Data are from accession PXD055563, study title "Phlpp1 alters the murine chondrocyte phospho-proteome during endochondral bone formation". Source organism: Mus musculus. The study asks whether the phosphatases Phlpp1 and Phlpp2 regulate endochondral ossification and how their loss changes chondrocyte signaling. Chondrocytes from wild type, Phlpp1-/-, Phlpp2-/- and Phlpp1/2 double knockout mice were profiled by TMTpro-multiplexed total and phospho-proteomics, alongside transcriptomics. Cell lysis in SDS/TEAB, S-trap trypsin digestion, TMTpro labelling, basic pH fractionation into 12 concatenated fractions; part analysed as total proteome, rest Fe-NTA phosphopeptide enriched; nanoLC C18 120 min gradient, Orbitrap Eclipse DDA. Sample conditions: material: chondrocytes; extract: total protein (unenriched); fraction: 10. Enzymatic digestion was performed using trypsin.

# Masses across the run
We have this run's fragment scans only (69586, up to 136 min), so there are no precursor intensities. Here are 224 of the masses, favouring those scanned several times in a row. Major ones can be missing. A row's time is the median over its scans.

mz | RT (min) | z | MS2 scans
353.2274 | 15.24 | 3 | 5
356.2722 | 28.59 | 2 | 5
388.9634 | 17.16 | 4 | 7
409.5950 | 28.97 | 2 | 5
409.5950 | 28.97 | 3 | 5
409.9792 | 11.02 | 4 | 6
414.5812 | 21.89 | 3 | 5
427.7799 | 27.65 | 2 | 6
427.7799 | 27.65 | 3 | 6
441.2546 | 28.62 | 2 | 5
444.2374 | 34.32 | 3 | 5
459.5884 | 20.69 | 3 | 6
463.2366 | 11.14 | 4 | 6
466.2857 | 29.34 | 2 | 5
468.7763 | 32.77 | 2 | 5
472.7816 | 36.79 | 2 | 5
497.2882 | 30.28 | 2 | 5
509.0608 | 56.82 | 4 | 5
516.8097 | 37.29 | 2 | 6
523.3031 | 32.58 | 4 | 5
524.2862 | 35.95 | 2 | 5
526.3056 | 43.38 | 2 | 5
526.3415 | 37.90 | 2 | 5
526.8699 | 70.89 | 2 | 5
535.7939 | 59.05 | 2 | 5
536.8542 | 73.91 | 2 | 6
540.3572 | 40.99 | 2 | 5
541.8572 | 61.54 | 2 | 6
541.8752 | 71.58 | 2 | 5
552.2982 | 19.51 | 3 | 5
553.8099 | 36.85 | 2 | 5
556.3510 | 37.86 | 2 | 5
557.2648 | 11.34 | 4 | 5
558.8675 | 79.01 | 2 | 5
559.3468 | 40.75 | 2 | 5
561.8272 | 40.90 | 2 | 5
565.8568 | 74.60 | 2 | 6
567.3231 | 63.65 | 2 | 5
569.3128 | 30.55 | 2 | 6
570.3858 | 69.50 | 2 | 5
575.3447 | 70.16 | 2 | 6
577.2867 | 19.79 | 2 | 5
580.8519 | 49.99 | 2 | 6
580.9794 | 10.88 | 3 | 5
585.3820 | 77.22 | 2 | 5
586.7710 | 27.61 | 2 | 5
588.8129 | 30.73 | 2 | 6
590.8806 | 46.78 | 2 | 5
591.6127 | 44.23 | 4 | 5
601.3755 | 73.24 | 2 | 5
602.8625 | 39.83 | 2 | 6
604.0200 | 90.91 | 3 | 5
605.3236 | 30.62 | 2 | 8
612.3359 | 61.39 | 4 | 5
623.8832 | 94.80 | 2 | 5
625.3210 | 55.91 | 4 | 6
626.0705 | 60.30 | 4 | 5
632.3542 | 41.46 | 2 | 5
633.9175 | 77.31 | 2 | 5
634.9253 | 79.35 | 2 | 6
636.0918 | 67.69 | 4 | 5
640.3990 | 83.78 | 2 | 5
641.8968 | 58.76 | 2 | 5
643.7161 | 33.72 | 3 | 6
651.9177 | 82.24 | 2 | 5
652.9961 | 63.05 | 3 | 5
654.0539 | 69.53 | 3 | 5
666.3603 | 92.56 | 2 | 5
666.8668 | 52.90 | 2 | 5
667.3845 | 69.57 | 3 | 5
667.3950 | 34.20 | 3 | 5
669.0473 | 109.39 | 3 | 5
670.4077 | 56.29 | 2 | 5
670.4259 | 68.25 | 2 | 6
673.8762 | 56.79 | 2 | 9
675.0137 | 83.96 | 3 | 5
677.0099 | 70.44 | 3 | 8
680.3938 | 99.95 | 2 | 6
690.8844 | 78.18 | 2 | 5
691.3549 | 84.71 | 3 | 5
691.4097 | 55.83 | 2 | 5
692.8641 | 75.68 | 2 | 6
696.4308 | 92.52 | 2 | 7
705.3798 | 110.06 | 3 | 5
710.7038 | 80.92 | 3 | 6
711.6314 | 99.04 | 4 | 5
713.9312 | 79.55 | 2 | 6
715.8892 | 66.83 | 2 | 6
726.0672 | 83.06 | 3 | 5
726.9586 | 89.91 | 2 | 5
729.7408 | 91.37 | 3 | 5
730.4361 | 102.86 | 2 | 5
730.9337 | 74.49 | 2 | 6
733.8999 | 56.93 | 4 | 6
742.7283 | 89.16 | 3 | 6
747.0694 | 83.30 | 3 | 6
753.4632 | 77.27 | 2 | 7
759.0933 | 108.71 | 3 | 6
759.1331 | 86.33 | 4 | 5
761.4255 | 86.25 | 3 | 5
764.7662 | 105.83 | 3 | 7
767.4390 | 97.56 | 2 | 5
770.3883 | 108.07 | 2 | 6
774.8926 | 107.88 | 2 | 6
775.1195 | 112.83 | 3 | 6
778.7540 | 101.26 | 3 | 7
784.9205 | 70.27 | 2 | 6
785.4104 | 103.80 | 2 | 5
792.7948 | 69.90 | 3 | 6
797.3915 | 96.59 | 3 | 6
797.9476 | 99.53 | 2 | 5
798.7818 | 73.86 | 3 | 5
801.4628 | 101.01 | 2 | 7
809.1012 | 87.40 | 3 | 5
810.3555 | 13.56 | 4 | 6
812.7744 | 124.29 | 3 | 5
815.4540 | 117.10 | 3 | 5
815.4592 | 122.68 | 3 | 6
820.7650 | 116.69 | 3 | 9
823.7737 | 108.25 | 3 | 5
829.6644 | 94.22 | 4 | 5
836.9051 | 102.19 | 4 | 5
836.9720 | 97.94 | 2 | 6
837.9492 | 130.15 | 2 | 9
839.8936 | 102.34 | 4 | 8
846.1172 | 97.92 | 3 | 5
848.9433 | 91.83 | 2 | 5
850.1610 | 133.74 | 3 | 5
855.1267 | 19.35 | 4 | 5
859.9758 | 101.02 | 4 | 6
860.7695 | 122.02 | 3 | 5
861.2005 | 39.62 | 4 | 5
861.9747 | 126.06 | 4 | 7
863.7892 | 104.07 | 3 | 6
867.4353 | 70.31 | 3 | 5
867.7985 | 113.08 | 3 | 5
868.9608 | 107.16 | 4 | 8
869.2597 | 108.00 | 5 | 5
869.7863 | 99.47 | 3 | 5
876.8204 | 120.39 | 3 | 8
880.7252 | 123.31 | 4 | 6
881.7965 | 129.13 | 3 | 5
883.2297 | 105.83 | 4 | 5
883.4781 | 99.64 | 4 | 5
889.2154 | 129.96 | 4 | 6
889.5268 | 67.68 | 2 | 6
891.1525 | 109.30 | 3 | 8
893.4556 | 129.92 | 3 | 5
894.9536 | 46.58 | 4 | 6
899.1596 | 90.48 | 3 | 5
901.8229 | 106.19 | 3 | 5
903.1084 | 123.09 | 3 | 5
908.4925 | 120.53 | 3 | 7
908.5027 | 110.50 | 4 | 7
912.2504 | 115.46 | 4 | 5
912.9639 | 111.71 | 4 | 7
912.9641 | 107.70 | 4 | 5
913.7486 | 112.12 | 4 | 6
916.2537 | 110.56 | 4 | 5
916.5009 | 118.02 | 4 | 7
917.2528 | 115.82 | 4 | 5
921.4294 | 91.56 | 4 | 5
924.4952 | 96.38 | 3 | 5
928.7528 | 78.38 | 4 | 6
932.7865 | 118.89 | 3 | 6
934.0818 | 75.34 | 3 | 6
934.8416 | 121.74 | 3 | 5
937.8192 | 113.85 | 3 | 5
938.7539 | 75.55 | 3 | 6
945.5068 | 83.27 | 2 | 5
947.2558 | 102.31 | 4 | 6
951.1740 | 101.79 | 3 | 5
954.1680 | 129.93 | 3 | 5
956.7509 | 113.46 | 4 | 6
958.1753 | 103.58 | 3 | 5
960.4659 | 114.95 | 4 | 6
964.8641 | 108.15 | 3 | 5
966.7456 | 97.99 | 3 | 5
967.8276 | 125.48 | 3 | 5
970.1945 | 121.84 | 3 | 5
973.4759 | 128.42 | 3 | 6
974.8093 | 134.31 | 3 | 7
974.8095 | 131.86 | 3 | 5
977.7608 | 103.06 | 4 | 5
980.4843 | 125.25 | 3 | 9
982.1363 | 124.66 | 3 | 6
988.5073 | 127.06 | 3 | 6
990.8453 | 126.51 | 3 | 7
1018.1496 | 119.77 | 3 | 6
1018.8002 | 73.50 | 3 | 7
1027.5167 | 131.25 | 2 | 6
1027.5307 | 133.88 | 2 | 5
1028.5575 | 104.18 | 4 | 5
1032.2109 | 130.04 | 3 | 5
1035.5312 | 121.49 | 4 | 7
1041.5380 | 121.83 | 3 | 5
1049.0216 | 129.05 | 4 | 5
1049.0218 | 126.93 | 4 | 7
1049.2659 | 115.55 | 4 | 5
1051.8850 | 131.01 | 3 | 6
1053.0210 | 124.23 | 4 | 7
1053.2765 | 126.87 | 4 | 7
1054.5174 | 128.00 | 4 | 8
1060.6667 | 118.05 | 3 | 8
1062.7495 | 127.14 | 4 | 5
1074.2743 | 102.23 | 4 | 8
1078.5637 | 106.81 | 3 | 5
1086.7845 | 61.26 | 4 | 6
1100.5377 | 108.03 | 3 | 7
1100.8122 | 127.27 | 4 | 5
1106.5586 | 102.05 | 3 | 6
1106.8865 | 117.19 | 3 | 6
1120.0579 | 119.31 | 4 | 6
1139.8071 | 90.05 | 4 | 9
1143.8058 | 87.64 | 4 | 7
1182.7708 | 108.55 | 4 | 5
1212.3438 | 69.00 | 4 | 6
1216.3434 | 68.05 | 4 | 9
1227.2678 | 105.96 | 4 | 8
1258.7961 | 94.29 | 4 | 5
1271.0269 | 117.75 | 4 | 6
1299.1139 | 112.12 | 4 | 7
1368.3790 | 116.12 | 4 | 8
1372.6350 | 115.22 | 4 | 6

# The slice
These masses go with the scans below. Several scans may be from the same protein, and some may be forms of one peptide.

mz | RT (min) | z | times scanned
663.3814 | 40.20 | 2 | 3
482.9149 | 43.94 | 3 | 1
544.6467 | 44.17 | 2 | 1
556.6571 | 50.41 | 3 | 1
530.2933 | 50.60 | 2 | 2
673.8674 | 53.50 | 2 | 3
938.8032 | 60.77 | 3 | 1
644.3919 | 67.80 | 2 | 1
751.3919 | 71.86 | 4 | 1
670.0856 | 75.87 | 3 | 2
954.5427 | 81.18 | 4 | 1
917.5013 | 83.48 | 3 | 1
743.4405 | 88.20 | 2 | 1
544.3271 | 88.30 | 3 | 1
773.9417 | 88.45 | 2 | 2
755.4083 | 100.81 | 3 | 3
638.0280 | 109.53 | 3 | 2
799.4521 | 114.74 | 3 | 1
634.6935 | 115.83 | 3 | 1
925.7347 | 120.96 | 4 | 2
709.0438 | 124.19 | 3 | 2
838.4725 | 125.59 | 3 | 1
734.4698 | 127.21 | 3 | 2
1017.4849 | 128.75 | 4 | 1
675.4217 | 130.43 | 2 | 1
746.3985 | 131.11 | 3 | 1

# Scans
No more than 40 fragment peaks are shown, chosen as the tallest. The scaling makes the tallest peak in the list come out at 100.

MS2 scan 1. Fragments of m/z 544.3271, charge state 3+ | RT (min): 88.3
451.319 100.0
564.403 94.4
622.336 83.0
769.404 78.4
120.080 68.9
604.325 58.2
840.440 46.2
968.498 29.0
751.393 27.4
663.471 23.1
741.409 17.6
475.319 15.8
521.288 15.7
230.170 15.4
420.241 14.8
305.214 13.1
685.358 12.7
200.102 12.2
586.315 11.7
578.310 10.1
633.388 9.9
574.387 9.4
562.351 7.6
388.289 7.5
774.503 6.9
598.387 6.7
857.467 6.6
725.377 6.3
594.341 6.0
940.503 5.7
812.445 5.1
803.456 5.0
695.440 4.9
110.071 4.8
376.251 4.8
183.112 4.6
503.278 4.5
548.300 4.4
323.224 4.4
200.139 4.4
Peptide call: (+304.21)-DTTFAQVLK(+304.21) (prob. 0.99)
Fragment assignments: 120.080 = immonium F | 200.102 = AQ internal | 305.214 = whole tag | 420.241 = b1 | 451.319 = y1 | 503.278 = b2-H2O | 521.288 = b2 | 564.403 = y2 | 594.341 = a3 | 604.325 = b3-H2O | 622.336 = b3 | 663.471 = y3 | 741.409 = a4 | 751.393 = b4-H2O | 769.404 = b4 | 774.503 = y4-NH3 | 812.445 = a5 | 840.440 = b5 | 940.503 = a6 | 968.498 = b6

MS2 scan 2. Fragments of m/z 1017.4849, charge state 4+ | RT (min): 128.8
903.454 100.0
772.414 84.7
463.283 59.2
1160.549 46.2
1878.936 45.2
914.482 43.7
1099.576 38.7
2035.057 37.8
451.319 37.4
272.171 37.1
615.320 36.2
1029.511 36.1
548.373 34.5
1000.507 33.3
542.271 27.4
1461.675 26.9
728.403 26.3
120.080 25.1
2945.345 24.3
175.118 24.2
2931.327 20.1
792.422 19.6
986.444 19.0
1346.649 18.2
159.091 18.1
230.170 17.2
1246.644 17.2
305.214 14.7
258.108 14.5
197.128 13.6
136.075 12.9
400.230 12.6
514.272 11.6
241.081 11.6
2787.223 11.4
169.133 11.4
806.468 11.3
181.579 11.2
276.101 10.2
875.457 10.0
Peptide call: (+304.21)-GTPPDMPVFTEQM(+15.99)QVQEEQIDSVMDWLTNQPR (prob. 0.99)
Fragment assignments: 120.080 = immonium F | 159.091 = immonium W | 169.133 = PV-CO internal | 175.118 = y1 | 197.128 = PV internal | 258.108 = EQ internal | 272.171 = y2 | 276.101 = QM(+15.99) internal | 305.214 = whole tag | 400.230 = y3 | 463.283 = b2 | 514.272 = y4 | 615.320 = y5 | 728.403 = y6 | 772.414 = b5 | 875.457 = a6 | 903.454 = b6 | 914.482 = y7 | 1000.507 = b7 | 1029.511 = y8 | 1099.576 = b8 | 1160.549 = y9 | 1246.644 = b9 | 1346.649 = y11 | 1461.675 = y12

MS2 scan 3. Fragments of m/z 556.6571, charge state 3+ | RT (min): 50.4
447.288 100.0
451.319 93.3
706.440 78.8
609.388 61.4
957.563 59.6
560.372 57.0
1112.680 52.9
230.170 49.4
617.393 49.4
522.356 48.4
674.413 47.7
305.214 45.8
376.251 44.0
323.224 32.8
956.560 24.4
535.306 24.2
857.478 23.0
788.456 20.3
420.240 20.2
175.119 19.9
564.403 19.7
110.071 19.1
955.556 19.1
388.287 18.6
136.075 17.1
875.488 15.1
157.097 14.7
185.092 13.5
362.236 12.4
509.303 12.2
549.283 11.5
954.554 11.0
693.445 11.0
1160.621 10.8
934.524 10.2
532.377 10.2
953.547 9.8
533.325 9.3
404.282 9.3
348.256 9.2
Peptide call: (+304.21)-AALGGNSSPSAK(+304.21) (prob. 0.99)
Fragment assignments: 157.097 = SP-CO internal | 185.092 = SP internal | 305.214 = whole tag | 348.256 = a1 | 376.251 = b1 | 447.288 = b2 | 451.319 = y1 | 522.356 = y2 | 532.377 = a3 | 560.372 = b3 | 609.388 = y3 | 617.393 = b4 | 674.413 = b5 | 706.440 = y4 | 788.456 = b6 | 857.478 = b7-H2O | 875.488 = b7

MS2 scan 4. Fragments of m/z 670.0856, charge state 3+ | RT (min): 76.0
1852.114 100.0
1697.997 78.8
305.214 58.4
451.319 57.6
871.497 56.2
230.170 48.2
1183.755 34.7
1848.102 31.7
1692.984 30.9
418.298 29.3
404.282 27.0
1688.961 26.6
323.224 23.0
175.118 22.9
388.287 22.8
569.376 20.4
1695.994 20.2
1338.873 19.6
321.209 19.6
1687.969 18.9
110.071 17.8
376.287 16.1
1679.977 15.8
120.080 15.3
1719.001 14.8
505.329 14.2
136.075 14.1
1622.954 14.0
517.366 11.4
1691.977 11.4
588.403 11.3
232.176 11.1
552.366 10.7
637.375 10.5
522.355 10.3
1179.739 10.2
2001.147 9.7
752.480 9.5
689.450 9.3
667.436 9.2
Peptide call: (+304.21)-LSVTK(+304.21)PVLQSATR (prob. 0.90)
Fragment assignments: 175.118 = y1 | 305.214 = whole tag | 418.298 = b1 | 505.329 = b2 | 569.376 = b5^2 | 667.436 = b7^2 | 871.497 = y8

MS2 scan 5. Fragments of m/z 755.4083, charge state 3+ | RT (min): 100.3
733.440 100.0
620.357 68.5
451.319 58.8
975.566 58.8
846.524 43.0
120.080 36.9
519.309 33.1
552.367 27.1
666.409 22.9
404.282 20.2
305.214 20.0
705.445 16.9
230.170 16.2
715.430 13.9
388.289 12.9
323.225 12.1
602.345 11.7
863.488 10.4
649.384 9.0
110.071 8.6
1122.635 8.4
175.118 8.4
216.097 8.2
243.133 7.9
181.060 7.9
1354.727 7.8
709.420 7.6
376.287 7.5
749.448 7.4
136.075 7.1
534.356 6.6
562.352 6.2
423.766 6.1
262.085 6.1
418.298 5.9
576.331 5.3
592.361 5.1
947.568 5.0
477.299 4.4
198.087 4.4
Peptide call: (+304.21)-VDTILEFSQNM(+15.99)NTK(+304.21) (prob. 0.99)
Fragment assignments: 120.080 = immonium F | 198.087 = SQ-H2O internal | 216.097 = SQ internal | 243.133 = LE internal | 262.085 = NM(+15.99) internal | 305.214 = whole tag | 376.287 = a1 | 404.282 = b1 | 451.319 = y1 | 519.309 = b2 | 534.356 = y2-H2O | 552.367 = y2 | 592.361 = a3 | 602.345 = b3-H2O | 620.357 = b3 | 649.384 = y3-NH3 | 666.409 = y3 | 705.445 = a4 | 715.430 = b4-H2O | 733.440 = b4 | 749.448 = y4-CH4SO | 846.524 = b5 | 863.488 = y5-CH4SO | 947.568 = a6 | 975.566 = b6 | 1122.635 = b7

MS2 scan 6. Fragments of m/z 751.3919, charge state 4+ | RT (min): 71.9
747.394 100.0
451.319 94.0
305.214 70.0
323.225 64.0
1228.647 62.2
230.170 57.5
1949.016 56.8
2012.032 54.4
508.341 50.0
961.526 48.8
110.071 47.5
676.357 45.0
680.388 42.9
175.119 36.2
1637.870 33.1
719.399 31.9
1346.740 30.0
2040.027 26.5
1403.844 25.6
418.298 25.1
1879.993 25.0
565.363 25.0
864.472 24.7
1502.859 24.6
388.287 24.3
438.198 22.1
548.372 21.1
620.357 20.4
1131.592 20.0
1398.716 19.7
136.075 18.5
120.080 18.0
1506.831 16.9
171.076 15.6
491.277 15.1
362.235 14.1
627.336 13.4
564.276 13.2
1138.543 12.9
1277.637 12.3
Peptide call: no peptide assigned

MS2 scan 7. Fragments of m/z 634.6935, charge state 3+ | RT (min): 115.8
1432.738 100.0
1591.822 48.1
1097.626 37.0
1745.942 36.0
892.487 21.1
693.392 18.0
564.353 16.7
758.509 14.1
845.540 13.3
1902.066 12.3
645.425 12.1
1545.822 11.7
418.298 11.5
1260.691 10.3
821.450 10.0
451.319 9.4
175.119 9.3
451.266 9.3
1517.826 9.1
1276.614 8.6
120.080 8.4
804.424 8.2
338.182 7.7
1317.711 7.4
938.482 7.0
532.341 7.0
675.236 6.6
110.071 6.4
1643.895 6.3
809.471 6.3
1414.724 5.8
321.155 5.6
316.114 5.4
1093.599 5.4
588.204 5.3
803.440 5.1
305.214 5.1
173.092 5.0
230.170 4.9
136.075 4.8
Peptide call: unassigned

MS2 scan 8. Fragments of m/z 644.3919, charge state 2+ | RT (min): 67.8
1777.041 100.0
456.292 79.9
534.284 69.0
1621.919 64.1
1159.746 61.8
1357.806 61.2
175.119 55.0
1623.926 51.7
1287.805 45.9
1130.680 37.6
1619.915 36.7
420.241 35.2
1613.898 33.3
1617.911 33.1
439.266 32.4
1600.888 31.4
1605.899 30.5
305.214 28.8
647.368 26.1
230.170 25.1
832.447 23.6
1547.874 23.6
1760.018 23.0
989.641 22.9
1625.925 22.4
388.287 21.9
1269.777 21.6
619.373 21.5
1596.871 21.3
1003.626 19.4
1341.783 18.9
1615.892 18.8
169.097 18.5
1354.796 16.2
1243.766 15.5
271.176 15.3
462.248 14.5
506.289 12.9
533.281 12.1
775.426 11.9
Peptide call: not identified

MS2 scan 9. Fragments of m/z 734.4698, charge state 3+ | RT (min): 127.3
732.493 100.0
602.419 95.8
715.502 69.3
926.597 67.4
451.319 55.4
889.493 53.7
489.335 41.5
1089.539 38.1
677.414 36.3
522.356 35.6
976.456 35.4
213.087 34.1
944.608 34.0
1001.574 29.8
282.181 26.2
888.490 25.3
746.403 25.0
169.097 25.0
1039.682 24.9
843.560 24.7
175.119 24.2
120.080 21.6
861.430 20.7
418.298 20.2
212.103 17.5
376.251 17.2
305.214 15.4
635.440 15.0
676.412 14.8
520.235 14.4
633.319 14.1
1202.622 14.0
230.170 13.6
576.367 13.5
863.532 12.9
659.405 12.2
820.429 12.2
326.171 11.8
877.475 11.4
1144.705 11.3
Peptide call: (+304.21)-AIIIQTLPALMPLAK(+304.21) (prob. 0.99)
Fragment assignments: 169.097 = PA internal | 282.181 = LPA internal | 305.214 = whole tag | 376.251 = b1 | 451.319 = y1 | 489.335 = b2 | 522.356 = y2 | 602.419 = b3 | 635.440 = y3 | 715.502 = b4 | 732.493 = y4 | 843.560 = b5 | 863.532 = y5 | 926.597 = b6-H2O | 944.608 = b6 | 1039.682 = b7-H2O | 1144.705 = y8

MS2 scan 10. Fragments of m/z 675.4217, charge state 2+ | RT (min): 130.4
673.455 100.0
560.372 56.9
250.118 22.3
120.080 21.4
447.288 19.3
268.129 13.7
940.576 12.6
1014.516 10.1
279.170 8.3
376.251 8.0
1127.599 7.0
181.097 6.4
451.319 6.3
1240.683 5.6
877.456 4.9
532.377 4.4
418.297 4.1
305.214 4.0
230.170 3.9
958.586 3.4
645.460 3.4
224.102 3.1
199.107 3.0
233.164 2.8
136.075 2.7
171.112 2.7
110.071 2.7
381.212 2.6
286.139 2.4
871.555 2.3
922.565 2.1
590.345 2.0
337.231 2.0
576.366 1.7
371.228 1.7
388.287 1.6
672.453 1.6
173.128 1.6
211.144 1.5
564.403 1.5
Peptide call: (+304.21)-AAILPTSIFL (prob. 0.99)
Fragment assignments: 120.080 = immonium F | 171.112 = PT-CO internal | 181.097 = PT-H2O internal | 199.107 = PT internal | 211.144 = LP internal | 268.129 = PTS-H2O internal | 279.170 = y2 | 286.139 = PTS internal | 305.214 = whole tag | 376.251 = b1 | 447.288 = b2 | 532.377 = a3 | 560.372 = b3 | 645.460 = a4 | 673.455 = b4 | 871.555 = b6 | 940.576 = b7-H2O | 958.586 = b7

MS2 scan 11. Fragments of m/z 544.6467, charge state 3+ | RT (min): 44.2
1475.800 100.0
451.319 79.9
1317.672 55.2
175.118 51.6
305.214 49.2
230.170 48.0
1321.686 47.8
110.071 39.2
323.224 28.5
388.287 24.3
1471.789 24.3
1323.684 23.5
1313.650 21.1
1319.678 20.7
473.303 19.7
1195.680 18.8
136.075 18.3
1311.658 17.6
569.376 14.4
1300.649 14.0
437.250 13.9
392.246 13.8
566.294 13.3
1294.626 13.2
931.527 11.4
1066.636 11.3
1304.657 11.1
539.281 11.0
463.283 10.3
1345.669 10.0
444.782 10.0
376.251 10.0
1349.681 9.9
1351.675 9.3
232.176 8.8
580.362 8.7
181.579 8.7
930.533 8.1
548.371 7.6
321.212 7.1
Peptide call: (+304.21)-EK(+304.21)AEEVYR (prob. 0.90)
Fragment assignments: 136.075 = immonium Y | 175.118 = y1 | 305.214 = whole tag | 437.250 = y3 | 566.294 = y4 | 1066.636 = b4 | 1195.680 = b5

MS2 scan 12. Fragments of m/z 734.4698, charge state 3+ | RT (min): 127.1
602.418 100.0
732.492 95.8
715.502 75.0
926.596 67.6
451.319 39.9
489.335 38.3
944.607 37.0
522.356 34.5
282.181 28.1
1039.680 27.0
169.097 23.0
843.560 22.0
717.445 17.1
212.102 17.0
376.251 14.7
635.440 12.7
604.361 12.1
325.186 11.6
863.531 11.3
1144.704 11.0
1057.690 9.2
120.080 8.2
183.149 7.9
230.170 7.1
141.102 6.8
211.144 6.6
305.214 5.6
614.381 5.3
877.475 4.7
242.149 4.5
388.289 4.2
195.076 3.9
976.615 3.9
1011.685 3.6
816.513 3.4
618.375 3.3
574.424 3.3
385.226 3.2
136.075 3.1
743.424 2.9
Same precursor as scan 9 and at about the same time. Shared peaks include that scan's b5, b6, y1, y2, y3, y4, y5 and y8.
Peptide call: (+304.21)-AIIIQTLPALMPLAK(+304.21) (prob. 0.99)
Fragment assignments: 141.102 = PA-CO internal | 169.097 = PA internal | 183.149 = LP-CO internal | 211.144 = LP internal | 242.149 = IQ internal | 282.181 = LPA internal | 305.214 = whole tag | 376.251 = b1 | 451.319 = y1 | 489.335 = b2 | 522.356 = y2 | 574.424 = a3 | 602.418 = b3 | 635.440 = y3 | 715.502 = b4 | 732.492 = y4 | 843.560 = b5 | 863.531 = y5 | 926.596 = b6-H2O | 944.607 = b6 | 976.615 = y6 | 1039.680 = b7-H2O | 1057.690 = b7 | 1144.704 = y8

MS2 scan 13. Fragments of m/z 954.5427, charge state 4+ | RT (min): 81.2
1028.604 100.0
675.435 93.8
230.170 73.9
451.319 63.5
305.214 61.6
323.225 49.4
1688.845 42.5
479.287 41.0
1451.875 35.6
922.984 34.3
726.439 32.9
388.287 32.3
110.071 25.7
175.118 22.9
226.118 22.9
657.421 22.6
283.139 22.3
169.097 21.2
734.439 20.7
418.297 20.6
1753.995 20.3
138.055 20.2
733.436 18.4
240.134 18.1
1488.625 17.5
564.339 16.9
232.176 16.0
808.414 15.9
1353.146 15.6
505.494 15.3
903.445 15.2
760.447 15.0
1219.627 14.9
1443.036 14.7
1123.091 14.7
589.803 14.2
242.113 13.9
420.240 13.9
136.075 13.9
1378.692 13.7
Peptide call: (+304.21)-LASVPAGGAVAVSAAPGSAAPAAGSAPAAAEEK(+304.21)K(+304.21) (prob. 0.60)
Fragment assignments: 226.118 = PAG internal | 240.134 = AAP internal | 242.113 = PGS internal | 283.139 = PAGG internal | 305.214 = whole tag | 418.297 = b1 | 451.319 = y1 | 657.421 = b4-H2O | 675.435 = b4 | 726.439 = y8^2 | 1028.604 = b9 | 1451.875 = y8

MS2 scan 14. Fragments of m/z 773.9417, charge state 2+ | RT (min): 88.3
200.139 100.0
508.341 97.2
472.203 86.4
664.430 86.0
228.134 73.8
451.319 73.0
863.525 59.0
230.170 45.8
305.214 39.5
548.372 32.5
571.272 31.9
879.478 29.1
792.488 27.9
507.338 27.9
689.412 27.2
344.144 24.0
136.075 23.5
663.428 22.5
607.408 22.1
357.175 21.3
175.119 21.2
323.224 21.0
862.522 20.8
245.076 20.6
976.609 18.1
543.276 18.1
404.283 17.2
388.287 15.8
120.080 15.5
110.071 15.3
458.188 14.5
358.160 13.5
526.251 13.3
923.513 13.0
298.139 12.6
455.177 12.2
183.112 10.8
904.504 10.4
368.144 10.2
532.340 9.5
Peptide call: NIEDVIAQGVGK(+304.21) (prob. 0.99)
Fragment assignments: 200.139 = a2 | 228.134 = b2 | 245.076 = ED internal | 305.214 = whole tag | 344.144 = EDV internal | 357.175 = b3 | 358.160 = IED internal | 451.319 = y1 | 455.177 = b4-NH3 | 472.203 = b4 | 508.341 = y2 | 543.276 = a5 | 571.272 = b5 | 607.408 = y3 | 664.430 = y4 | 792.488 = y5 | 863.525 = y6 | 976.609 = y7

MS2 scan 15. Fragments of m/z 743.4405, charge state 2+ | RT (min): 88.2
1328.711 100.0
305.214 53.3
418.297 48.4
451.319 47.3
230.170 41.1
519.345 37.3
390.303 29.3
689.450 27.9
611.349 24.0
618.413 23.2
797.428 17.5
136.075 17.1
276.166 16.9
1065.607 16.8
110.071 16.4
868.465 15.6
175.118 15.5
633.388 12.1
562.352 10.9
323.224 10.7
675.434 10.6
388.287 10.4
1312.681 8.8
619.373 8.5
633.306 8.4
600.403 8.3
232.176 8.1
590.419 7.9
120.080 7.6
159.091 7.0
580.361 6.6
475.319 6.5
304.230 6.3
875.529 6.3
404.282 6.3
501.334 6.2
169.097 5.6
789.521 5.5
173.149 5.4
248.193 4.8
Peptide call: (+304.21)-ITVAWC(+57.02)K(+304.21) (prob. 0.99)
Fragment assignments: 159.091 = immonium W | 305.214 = whole tag | 390.303 = a1 | 418.297 = b1 | 451.319 = y1 | 501.334 = b2-H2O | 519.345 = b2 | 590.419 = a3 | 600.403 = b3-H2O | 611.349 = y2 | 618.413 = b3 | 689.450 = b4 | 797.428 = y3 | 868.465 = y4 | 875.529 = b5

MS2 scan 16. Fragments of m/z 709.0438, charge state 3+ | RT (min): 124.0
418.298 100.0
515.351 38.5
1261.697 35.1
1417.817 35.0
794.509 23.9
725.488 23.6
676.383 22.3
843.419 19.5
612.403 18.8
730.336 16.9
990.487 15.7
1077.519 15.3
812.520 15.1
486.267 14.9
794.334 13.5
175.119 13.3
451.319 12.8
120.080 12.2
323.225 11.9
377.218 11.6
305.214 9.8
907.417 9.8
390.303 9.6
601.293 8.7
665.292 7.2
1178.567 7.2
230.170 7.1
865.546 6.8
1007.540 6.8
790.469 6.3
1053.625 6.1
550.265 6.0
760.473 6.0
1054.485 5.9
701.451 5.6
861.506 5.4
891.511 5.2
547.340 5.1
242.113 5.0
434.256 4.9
Peptide call: (+304.21)-LPPLSATSFLEDLM(+15.99)DR (prob. 0.99)
Fragment assignments: 120.080 = immonium F | 175.119 = y1 | 305.214 = whole tag | 390.303 = a1 | 418.298 = b1 | 486.267 = y4-CH4SO | 515.351 = b2 | 550.265 = y4 | 601.293 = y5-CH4SO | 612.403 = b3 | 665.292 = y5 | 725.488 = b4 | 730.336 = y6-CH4SO | 794.334 = y6 | 794.509 = b5-H2O | 812.520 = b5 | 843.419 = y7-CH4SO | 865.546 = b6-H2O | 907.417 = y7 | 990.487 = y8-CH4SO | 1053.625 = b8-H2O | 1054.485 = y8 | 1077.519 = y9-CH4SO | 1178.567 = y10-CH4SO

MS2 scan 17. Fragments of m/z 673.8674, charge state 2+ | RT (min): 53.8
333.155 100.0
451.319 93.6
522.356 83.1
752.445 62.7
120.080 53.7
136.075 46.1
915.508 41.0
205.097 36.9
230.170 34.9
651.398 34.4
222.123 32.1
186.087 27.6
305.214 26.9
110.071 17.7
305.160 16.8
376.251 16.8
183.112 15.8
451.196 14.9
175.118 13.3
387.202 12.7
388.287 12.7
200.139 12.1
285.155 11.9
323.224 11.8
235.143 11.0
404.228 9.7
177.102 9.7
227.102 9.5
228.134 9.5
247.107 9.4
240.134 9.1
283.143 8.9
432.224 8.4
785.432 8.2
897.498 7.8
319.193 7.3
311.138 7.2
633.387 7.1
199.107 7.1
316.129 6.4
Peptide call: FGQVYTEAK(+304.21) (prob. 0.99)
Fragment assignments: 120.080 = immonium F | 136.075 = immonium Y | 177.102 = a2 | 186.087 = GQ internal | 200.139 = QV-CO internal | 205.097 = b2 | 228.134 = QV internal | 285.155 = GQV internal | 305.160 = a3 | 305.214 = whole tag | 316.129 = b3-NH3 | 333.155 = b3 | 404.228 = a4 | 432.224 = b4 | 451.319 = y1 | 522.356 = y2 | 633.387 = y3-H2O | 651.398 = y3 | 752.445 = y4 | 897.498 = y5-H2O | 915.508 = y5

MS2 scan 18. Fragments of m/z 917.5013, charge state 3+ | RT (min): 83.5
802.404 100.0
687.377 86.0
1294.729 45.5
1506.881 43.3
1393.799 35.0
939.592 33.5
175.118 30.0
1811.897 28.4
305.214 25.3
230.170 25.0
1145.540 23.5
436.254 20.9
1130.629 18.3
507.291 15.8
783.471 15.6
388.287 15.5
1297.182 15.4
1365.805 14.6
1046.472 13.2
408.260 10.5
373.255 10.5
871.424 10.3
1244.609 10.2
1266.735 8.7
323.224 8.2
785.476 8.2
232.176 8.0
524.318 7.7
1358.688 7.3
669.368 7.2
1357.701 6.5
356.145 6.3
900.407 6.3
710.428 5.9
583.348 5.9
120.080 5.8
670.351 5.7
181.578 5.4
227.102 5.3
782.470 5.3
Peptide call: (+304.21)-MAK(+304.21)PEEVLVVEN(+0.98)DQGEVVR (prob. 0.99)
Fragment assignments: 175.118 = y1 | 227.102 = PE internal | 305.214 = whole tag | 356.145 = PEE internal | 373.255 = y3 | 408.260 = a1 | 436.254 = b1 | 507.291 = b2 | 583.348 = b5^2 | 669.368 = y6-H2O | 670.351 = y6-NH3 | 687.377 = y6 | 802.404 = y7 | 900.407 = y8-NH3 | 939.592 = b3 | 1046.472 = y9 | 1145.540 = y10 | 1244.609 = y11 | 1266.735 = a6 | 1294.729 = b6 | 1357.701 = y12 | 1365.805 = a7 | 1393.799 = b7 | 1506.881 = b8 | 1811.897 = y16

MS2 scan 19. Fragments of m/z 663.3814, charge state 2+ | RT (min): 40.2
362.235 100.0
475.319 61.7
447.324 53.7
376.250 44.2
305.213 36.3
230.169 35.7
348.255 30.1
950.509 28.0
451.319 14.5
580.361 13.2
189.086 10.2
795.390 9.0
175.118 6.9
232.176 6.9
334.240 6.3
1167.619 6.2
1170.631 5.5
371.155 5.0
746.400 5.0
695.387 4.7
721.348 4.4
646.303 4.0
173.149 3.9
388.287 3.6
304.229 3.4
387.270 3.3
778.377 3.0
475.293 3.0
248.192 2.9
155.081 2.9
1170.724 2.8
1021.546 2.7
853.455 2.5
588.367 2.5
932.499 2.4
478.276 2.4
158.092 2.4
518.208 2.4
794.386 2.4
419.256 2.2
Peptide call: (+304.21)-APGTDEK(+304.21) (prob. 0.95)
Fragment assignments: 305.213 = whole tag | 348.255 = a1 | 371.155 = PGTD internal | 376.250 = b1 | 451.319 = y1 | 580.361 = y2 | 695.387 = y3 | 746.400 = b5 | 853.455 = y5 | 932.499 = y6-H2O | 950.509 = y6

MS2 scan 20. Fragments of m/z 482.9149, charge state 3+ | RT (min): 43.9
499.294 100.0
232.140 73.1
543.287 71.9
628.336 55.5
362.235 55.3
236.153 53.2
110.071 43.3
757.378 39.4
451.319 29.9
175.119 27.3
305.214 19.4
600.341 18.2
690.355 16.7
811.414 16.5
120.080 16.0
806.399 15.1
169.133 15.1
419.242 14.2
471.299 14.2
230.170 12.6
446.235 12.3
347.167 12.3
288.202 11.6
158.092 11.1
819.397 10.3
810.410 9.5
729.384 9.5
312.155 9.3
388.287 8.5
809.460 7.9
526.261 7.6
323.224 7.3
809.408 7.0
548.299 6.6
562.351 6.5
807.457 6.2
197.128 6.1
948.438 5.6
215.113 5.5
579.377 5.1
Peptide call: (+304.21)-GHEEFPVDGR (prob. 0.99)
Fragment assignments: 110.071 = immonium H | 120.080 = immonium F | 158.092 = y1-NH3 | 169.133 = PV-CO internal | 175.119 = y1 | 197.128 = PV internal | 215.113 = y2-NH3 | 232.140 = y2 | 305.214 = whole tag | 312.155 = PVD internal | 347.167 = y3 | 362.235 = b1 | 446.235 = y4 | 471.299 = a2 | 499.294 = b2 | 526.261 = y5-NH3 | 543.287 = y5 | 600.341 = a3 | 628.336 = b3 | 690.355 = y6 | 729.384 = a4 | 757.378 = b4 | 819.397 = y7 | 948.438 = y8

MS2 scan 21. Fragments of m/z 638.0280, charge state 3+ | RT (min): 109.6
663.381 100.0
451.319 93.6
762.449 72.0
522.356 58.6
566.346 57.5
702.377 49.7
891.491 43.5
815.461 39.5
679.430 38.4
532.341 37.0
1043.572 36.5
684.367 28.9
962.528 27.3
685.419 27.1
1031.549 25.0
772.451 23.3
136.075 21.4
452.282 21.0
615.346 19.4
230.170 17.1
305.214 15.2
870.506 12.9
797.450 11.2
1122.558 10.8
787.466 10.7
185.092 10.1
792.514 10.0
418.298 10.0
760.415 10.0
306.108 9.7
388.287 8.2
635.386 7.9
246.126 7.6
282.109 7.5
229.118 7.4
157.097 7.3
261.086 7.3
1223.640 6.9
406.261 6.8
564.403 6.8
Peptide call: (+304.21)-FYSLLDPSYAK(+304.21) (prob. 0.99)
Fragment assignments: 136.075 = immonium Y | 157.097 = PS-CO internal | 185.092 = PS internal | 229.118 = LD internal | 305.214 = whole tag | 451.319 = y1 | 452.282 = b1 | 522.356 = y2 | 615.346 = b2 | 684.367 = b3-H2O | 685.419 = y3 | 702.377 = b3 | 772.451 = y4 | 787.466 = a4 | 797.450 = b4-H2O | 815.461 = b4 | 1043.572 = b6

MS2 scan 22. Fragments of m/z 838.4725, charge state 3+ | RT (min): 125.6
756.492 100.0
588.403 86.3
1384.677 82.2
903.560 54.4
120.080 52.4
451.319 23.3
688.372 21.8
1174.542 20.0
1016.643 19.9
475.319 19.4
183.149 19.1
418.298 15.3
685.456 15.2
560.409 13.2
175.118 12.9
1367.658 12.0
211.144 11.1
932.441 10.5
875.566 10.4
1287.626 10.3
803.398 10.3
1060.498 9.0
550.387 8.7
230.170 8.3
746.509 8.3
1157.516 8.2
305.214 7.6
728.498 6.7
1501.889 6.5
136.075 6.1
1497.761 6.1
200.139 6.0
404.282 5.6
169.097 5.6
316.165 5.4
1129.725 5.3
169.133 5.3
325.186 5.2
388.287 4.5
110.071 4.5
Peptide call: (+304.21)-LGLPAFLLPLNQEDNTNLAR (prob. 0.99)
Fragment assignments: 120.080 = immonium F | 169.097 = PA internal | 175.118 = y1 | 183.149 = LP-CO internal | 211.144 = LP internal | 305.214 = whole tag | 316.165 = PAF internal | 325.186 = PLN internal | 418.298 = b1 | 475.319 = b2 | 560.409 = a3 | 588.403 = b3 | 685.456 = b4 | 688.372 = y6 | 728.498 = a5 | 756.492 = b5 | 803.398 = y7 | 875.566 = a6 | 903.560 = b6 | 932.441 = y8 | 1016.643 = b7 | 1060.498 = y9 | 1129.725 = b8 | 1157.516 = y10-NH3 | 1174.542 = y10 | 1287.626 = y11 | 1367.658 = y12-NH3 | 1384.677 = y12 | 1497.761 = y13

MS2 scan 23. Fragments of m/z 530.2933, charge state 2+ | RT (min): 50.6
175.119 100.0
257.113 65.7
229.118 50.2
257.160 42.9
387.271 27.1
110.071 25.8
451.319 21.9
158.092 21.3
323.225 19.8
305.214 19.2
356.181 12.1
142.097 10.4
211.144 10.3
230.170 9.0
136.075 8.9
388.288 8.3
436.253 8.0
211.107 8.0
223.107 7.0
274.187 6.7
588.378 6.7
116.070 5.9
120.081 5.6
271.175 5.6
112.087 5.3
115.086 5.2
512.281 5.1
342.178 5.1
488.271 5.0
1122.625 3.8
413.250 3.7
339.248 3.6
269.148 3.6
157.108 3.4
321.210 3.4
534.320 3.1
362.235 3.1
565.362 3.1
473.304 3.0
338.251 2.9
Peptide call: no peptide assigned

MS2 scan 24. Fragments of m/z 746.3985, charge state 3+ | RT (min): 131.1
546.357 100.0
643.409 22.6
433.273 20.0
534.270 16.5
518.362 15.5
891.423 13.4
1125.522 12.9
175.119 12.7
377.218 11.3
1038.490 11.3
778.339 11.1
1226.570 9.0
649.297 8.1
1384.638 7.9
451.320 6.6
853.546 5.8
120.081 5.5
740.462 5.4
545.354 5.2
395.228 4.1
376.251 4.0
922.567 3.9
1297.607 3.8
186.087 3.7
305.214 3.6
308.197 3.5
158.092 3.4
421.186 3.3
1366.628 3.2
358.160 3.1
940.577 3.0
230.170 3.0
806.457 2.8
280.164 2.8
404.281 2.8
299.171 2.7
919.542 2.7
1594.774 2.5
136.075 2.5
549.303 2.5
Peptide call: (+304.21)-AGLPPLSATSFLEDLMDR (prob. 0.99)
Fragment assignments: 120.081 = immonium F | 158.092 = y1-NH3 | 175.119 = y1 | 305.214 = whole tag | 308.197 = LPP internal | 358.160 = LED internal | 376.251 = b1 | 395.228 = PPLS internal | 421.186 = y3 | 433.273 = b2 | 518.362 = a3 | 534.270 = y4 | 546.357 = b3 | 643.409 = b4 | 649.297 = y5 | 740.462 = b5 | 778.339 = y6 | 853.546 = b6 | 891.423 = y7 | 922.567 = b7-H2O | 940.577 = b7 | 1038.490 = y8 | 1125.522 = y9 | 1226.570 = y10 | 1297.607 = y11 | 1366.628 = y12-H2O | 1384.638 = y12 | 1594.774 = y14

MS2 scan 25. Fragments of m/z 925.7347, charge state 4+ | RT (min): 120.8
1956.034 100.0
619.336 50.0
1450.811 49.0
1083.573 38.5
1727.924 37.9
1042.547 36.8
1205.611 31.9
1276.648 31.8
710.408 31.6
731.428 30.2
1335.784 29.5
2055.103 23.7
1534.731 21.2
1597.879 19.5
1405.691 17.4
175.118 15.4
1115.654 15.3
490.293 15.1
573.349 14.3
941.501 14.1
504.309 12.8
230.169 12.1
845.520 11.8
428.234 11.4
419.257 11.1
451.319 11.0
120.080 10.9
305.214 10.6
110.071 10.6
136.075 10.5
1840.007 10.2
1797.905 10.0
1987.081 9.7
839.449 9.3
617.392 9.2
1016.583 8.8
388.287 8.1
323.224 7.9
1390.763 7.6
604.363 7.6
Peptide call: (+304.21)-NAEIGNK(+304.21)DFELDVLEEAYTTEHWLVR (prob. 0.90)
Fragment assignments: 110.071 = immonium H | 120.080 = immonium F | 136.075 = immonium Y | 175.118 = y1 | 305.214 = whole tag | 419.257 = b1 | 490.293 = b2 | 573.349 = y4 | 619.336 = b3 | 710.408 = y5 | 839.449 = y6 | 1335.784 = b7 | 1450.811 = b8 | 1597.879 = b9 | 1840.007 = b11

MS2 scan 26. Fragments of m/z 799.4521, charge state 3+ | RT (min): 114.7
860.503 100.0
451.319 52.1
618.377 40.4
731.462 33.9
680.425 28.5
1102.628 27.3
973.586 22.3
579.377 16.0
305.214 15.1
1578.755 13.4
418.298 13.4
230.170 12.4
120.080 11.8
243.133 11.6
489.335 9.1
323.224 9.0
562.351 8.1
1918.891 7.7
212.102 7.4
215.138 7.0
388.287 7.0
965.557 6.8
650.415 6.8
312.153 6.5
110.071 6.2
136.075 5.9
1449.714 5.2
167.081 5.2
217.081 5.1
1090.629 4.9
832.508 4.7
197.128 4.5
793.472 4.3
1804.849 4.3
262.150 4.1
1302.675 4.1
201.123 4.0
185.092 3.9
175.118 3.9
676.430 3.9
Peptide call: (+304.21)-LAELELELSEGDITQK(+304.21) (prob. 0.99)
Fragment assignments: 197.128 = IT-H2O internal | 201.123 = LS internal | 215.138 = IT internal | 217.081 = SE internal | 243.133 = EL internal | 305.214 = whole tag | 418.298 = b1 | 451.319 = y1 | 489.335 = b2 | 562.351 = y2-NH3 | 579.377 = y2 | 618.377 = b3 | 680.425 = y3 | 731.462 = b4 | 832.508 = a5 | 860.503 = b5 | 965.557 = y6 | 973.586 = b6 | 1102.628 = b7

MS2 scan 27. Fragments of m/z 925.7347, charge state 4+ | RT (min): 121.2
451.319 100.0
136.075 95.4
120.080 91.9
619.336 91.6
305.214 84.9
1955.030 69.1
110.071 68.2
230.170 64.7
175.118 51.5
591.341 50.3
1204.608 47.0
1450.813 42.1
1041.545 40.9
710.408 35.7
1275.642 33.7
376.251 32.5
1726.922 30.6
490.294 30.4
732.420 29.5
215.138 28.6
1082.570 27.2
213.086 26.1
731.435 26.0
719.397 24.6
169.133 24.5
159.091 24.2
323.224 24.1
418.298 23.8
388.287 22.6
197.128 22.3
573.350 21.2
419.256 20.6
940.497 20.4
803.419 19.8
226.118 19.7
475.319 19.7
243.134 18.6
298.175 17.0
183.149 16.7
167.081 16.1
Same precursor as scan 25 and at about the same time. Recurring here: that scan's b1, b2, b3, b8, y1, y4 and y5.
Peptide call: (+304.21)-NAEIGNK(+304.21)DFELDVLEEAYTTEHWLVR (prob. 0.99)
Fragment assignments: 110.071 = immonium H | 120.080 = immonium F | 136.075 = immonium Y | 159.091 = immonium W | 175.118 = y1 | 215.138 = EI-CO internal | 243.134 = EI internal | 305.214 = whole tag | 419.256 = b1 | 490.294 = b2 | 573.350 = y4 | 591.341 = a3 | 619.336 = b3 | 710.408 = y5 | 719.397 = GNK(+304.21)D internal | 732.420 = b4 | 940.497 = y7 | 1041.545 = y8 | 1204.608 = y9 | 1275.642 = y10 | 1450.813 = b8 | 1726.922 = b10 | 1955.030 = b12

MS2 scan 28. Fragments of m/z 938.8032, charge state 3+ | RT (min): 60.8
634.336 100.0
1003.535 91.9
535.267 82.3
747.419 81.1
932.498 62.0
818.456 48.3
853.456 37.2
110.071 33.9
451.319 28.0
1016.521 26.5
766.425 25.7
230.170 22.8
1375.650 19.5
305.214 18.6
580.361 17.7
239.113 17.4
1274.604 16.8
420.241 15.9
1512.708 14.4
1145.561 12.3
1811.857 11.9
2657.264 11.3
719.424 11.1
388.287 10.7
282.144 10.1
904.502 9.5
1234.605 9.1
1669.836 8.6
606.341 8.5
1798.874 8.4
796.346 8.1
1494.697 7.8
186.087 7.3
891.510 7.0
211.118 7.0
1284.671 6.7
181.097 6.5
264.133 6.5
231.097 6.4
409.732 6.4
Peptide call: (+304.21)-DDVIANAPTTHTEEYSGEEK(+304.21) (prob. 0.99)
Fragment assignments: 110.071 = immonium H | 186.087 = AN internal | 211.118 = TH-CO internal | 231.097 = TE internal | 239.113 = TH internal | 305.214 = whole tag | 420.241 = b1 | 451.319 = y1 | 535.267 = b2 | 580.361 = y2 | 606.341 = a3 | 634.336 = b3 | 719.424 = a4 | 747.419 = b4 | 766.425 = y4 | 818.456 = b5 | 853.456 = y5 | 904.502 = a6 | 932.498 = b6 | 1003.535 = b7 | 1016.521 = y6 | 1145.561 = y7 | 1274.604 = y8 | 1284.671 = b10-H2O | 1375.650 = y9 | 1494.697 = y10-H2O | 1512.708 = y10 | 1669.836 = b13 | 1798.874 = b14 | 1811.857 = y13

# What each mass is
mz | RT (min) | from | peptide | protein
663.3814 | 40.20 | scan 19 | (+304.21)-APGTDEK(+304.21) | Slc39a14
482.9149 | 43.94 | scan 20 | (+304.21)-GHEEFPVDGR | Ylpm1
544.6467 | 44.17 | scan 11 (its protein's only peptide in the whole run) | (+304.21)-EK(+304.21)AEEVYR | Chmp7 (rests on one peptide)
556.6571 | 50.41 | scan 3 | (+304.21)-AALGGNSSPSAK(+304.21) | Rplp2
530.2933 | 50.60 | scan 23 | unassigned | -
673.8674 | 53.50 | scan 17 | FGQVYTEAK(+304.21) | Stt3a
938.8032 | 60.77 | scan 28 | (+304.21)-DDVIANAPTTHTEEYSGEEK(+304.21) | Prmt5
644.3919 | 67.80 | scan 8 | unassigned | -
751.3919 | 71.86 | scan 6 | unassigned | -
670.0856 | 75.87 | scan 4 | (+304.21)-LSVTK(+304.21)PVLQSATR | Atf6
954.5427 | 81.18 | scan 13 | (+304.21)-LASVPAGGAVAVSAAPGSAAPAAGSAPAAAEEK(+304.21)K(+304.21) (uncertain) | Rplp2, if the peptide is right
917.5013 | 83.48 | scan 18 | (+304.21)-MAK(+304.21)PEEVLVVEN(+0.98)DQGEVVR | Xpo1
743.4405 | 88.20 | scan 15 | (+304.21)-ITVAWC(+57.02)K(+304.21) | Top1
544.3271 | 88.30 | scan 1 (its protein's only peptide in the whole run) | (+304.21)-DTTFAQVLK(+304.21) | Cnot9 (rests on one peptide)
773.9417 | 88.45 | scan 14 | NIEDVIAQGVGK(+304.21) | Rplp2
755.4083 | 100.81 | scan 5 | (+304.21)-VDTILEFSQNM(+15.99)NTK(+304.21) | Xpo1
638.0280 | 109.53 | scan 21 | (+304.21)-FYSLLDPSYAK(+304.21) | Stt3a
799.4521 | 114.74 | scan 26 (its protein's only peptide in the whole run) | (+304.21)-LAELELELSEGDITQK(+304.21) | Dip2b (or a close relative) (rests on one peptide)
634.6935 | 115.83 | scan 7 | unassigned | -
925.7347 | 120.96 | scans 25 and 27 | (+304.21)-NAEIGNK(+304.21)DFELDVLEEAYTTEHWLVR | Stt3a
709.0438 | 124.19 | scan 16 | (+304.21)-LPPLSATSFLEDLM(+15.99)DR | Slc39a14
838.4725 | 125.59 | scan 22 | (+304.21)-LGLPAFLLPLNQEDNTNLAR | Prmt5
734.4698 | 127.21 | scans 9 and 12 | (+304.21)-AIIIQTLPALMPLAK(+304.21) | Atf6
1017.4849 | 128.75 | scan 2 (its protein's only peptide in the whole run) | (+304.21)-GTPPDMPVFTEQM(+15.99)QVQEEQIDSVMDWLTNQPR | Ncln (rests on one peptide)
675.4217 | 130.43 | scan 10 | (+304.21)-AAILPTSIFL | Prmt5
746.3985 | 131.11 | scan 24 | (+304.21)-AGLPPLSATSFLEDLMDR | Slc39a14

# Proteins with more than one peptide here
- Scans 3 and 14: 2 peptides of Large ribosomal subunit protein P2 (Rplp2, P99027). These scans cover residues 10-21 and 50-61 of its 115 residues. Scan 13 may belong here too.
- Scans 4, 9 and 12: 2 peptides of Cyclic AMP-dependent transcription factor ATF-6 alpha (Atf6, F6VAN0). These scans cover residues 189-203 and 273-285 of its 656 residues.
- Scans 5 and 18: 2 peptides of Exportin-1 (Xpo1, Q6P5F9). These scans cover residues 63-76 and 424-442 of its 1071 residues.
- Scans 10, 22 and 28: 3 peptides of Protein arginine N-methyltransferase 5 (Prmt5, Q8CIG8). These scans cover residues 117-136, 165-184 and 228-237 of its 637 residues.
- Scans 16, 19 and 24: 3 peptides of Metal cation symporter ZIP14 (Slc39a14, Q75N73). These scans cover residues 31-48 and 295-301 of its 489 residues.
- Scans 17, 21, 25 and 27: 3 peptides of Dolichyl-diphosphooligosaccharide--protein glycosyltransferase subunit STT3A (Stt3a, P46978). These scans cover residues 330-340, 647-655 and 665-690 of its 705 residues.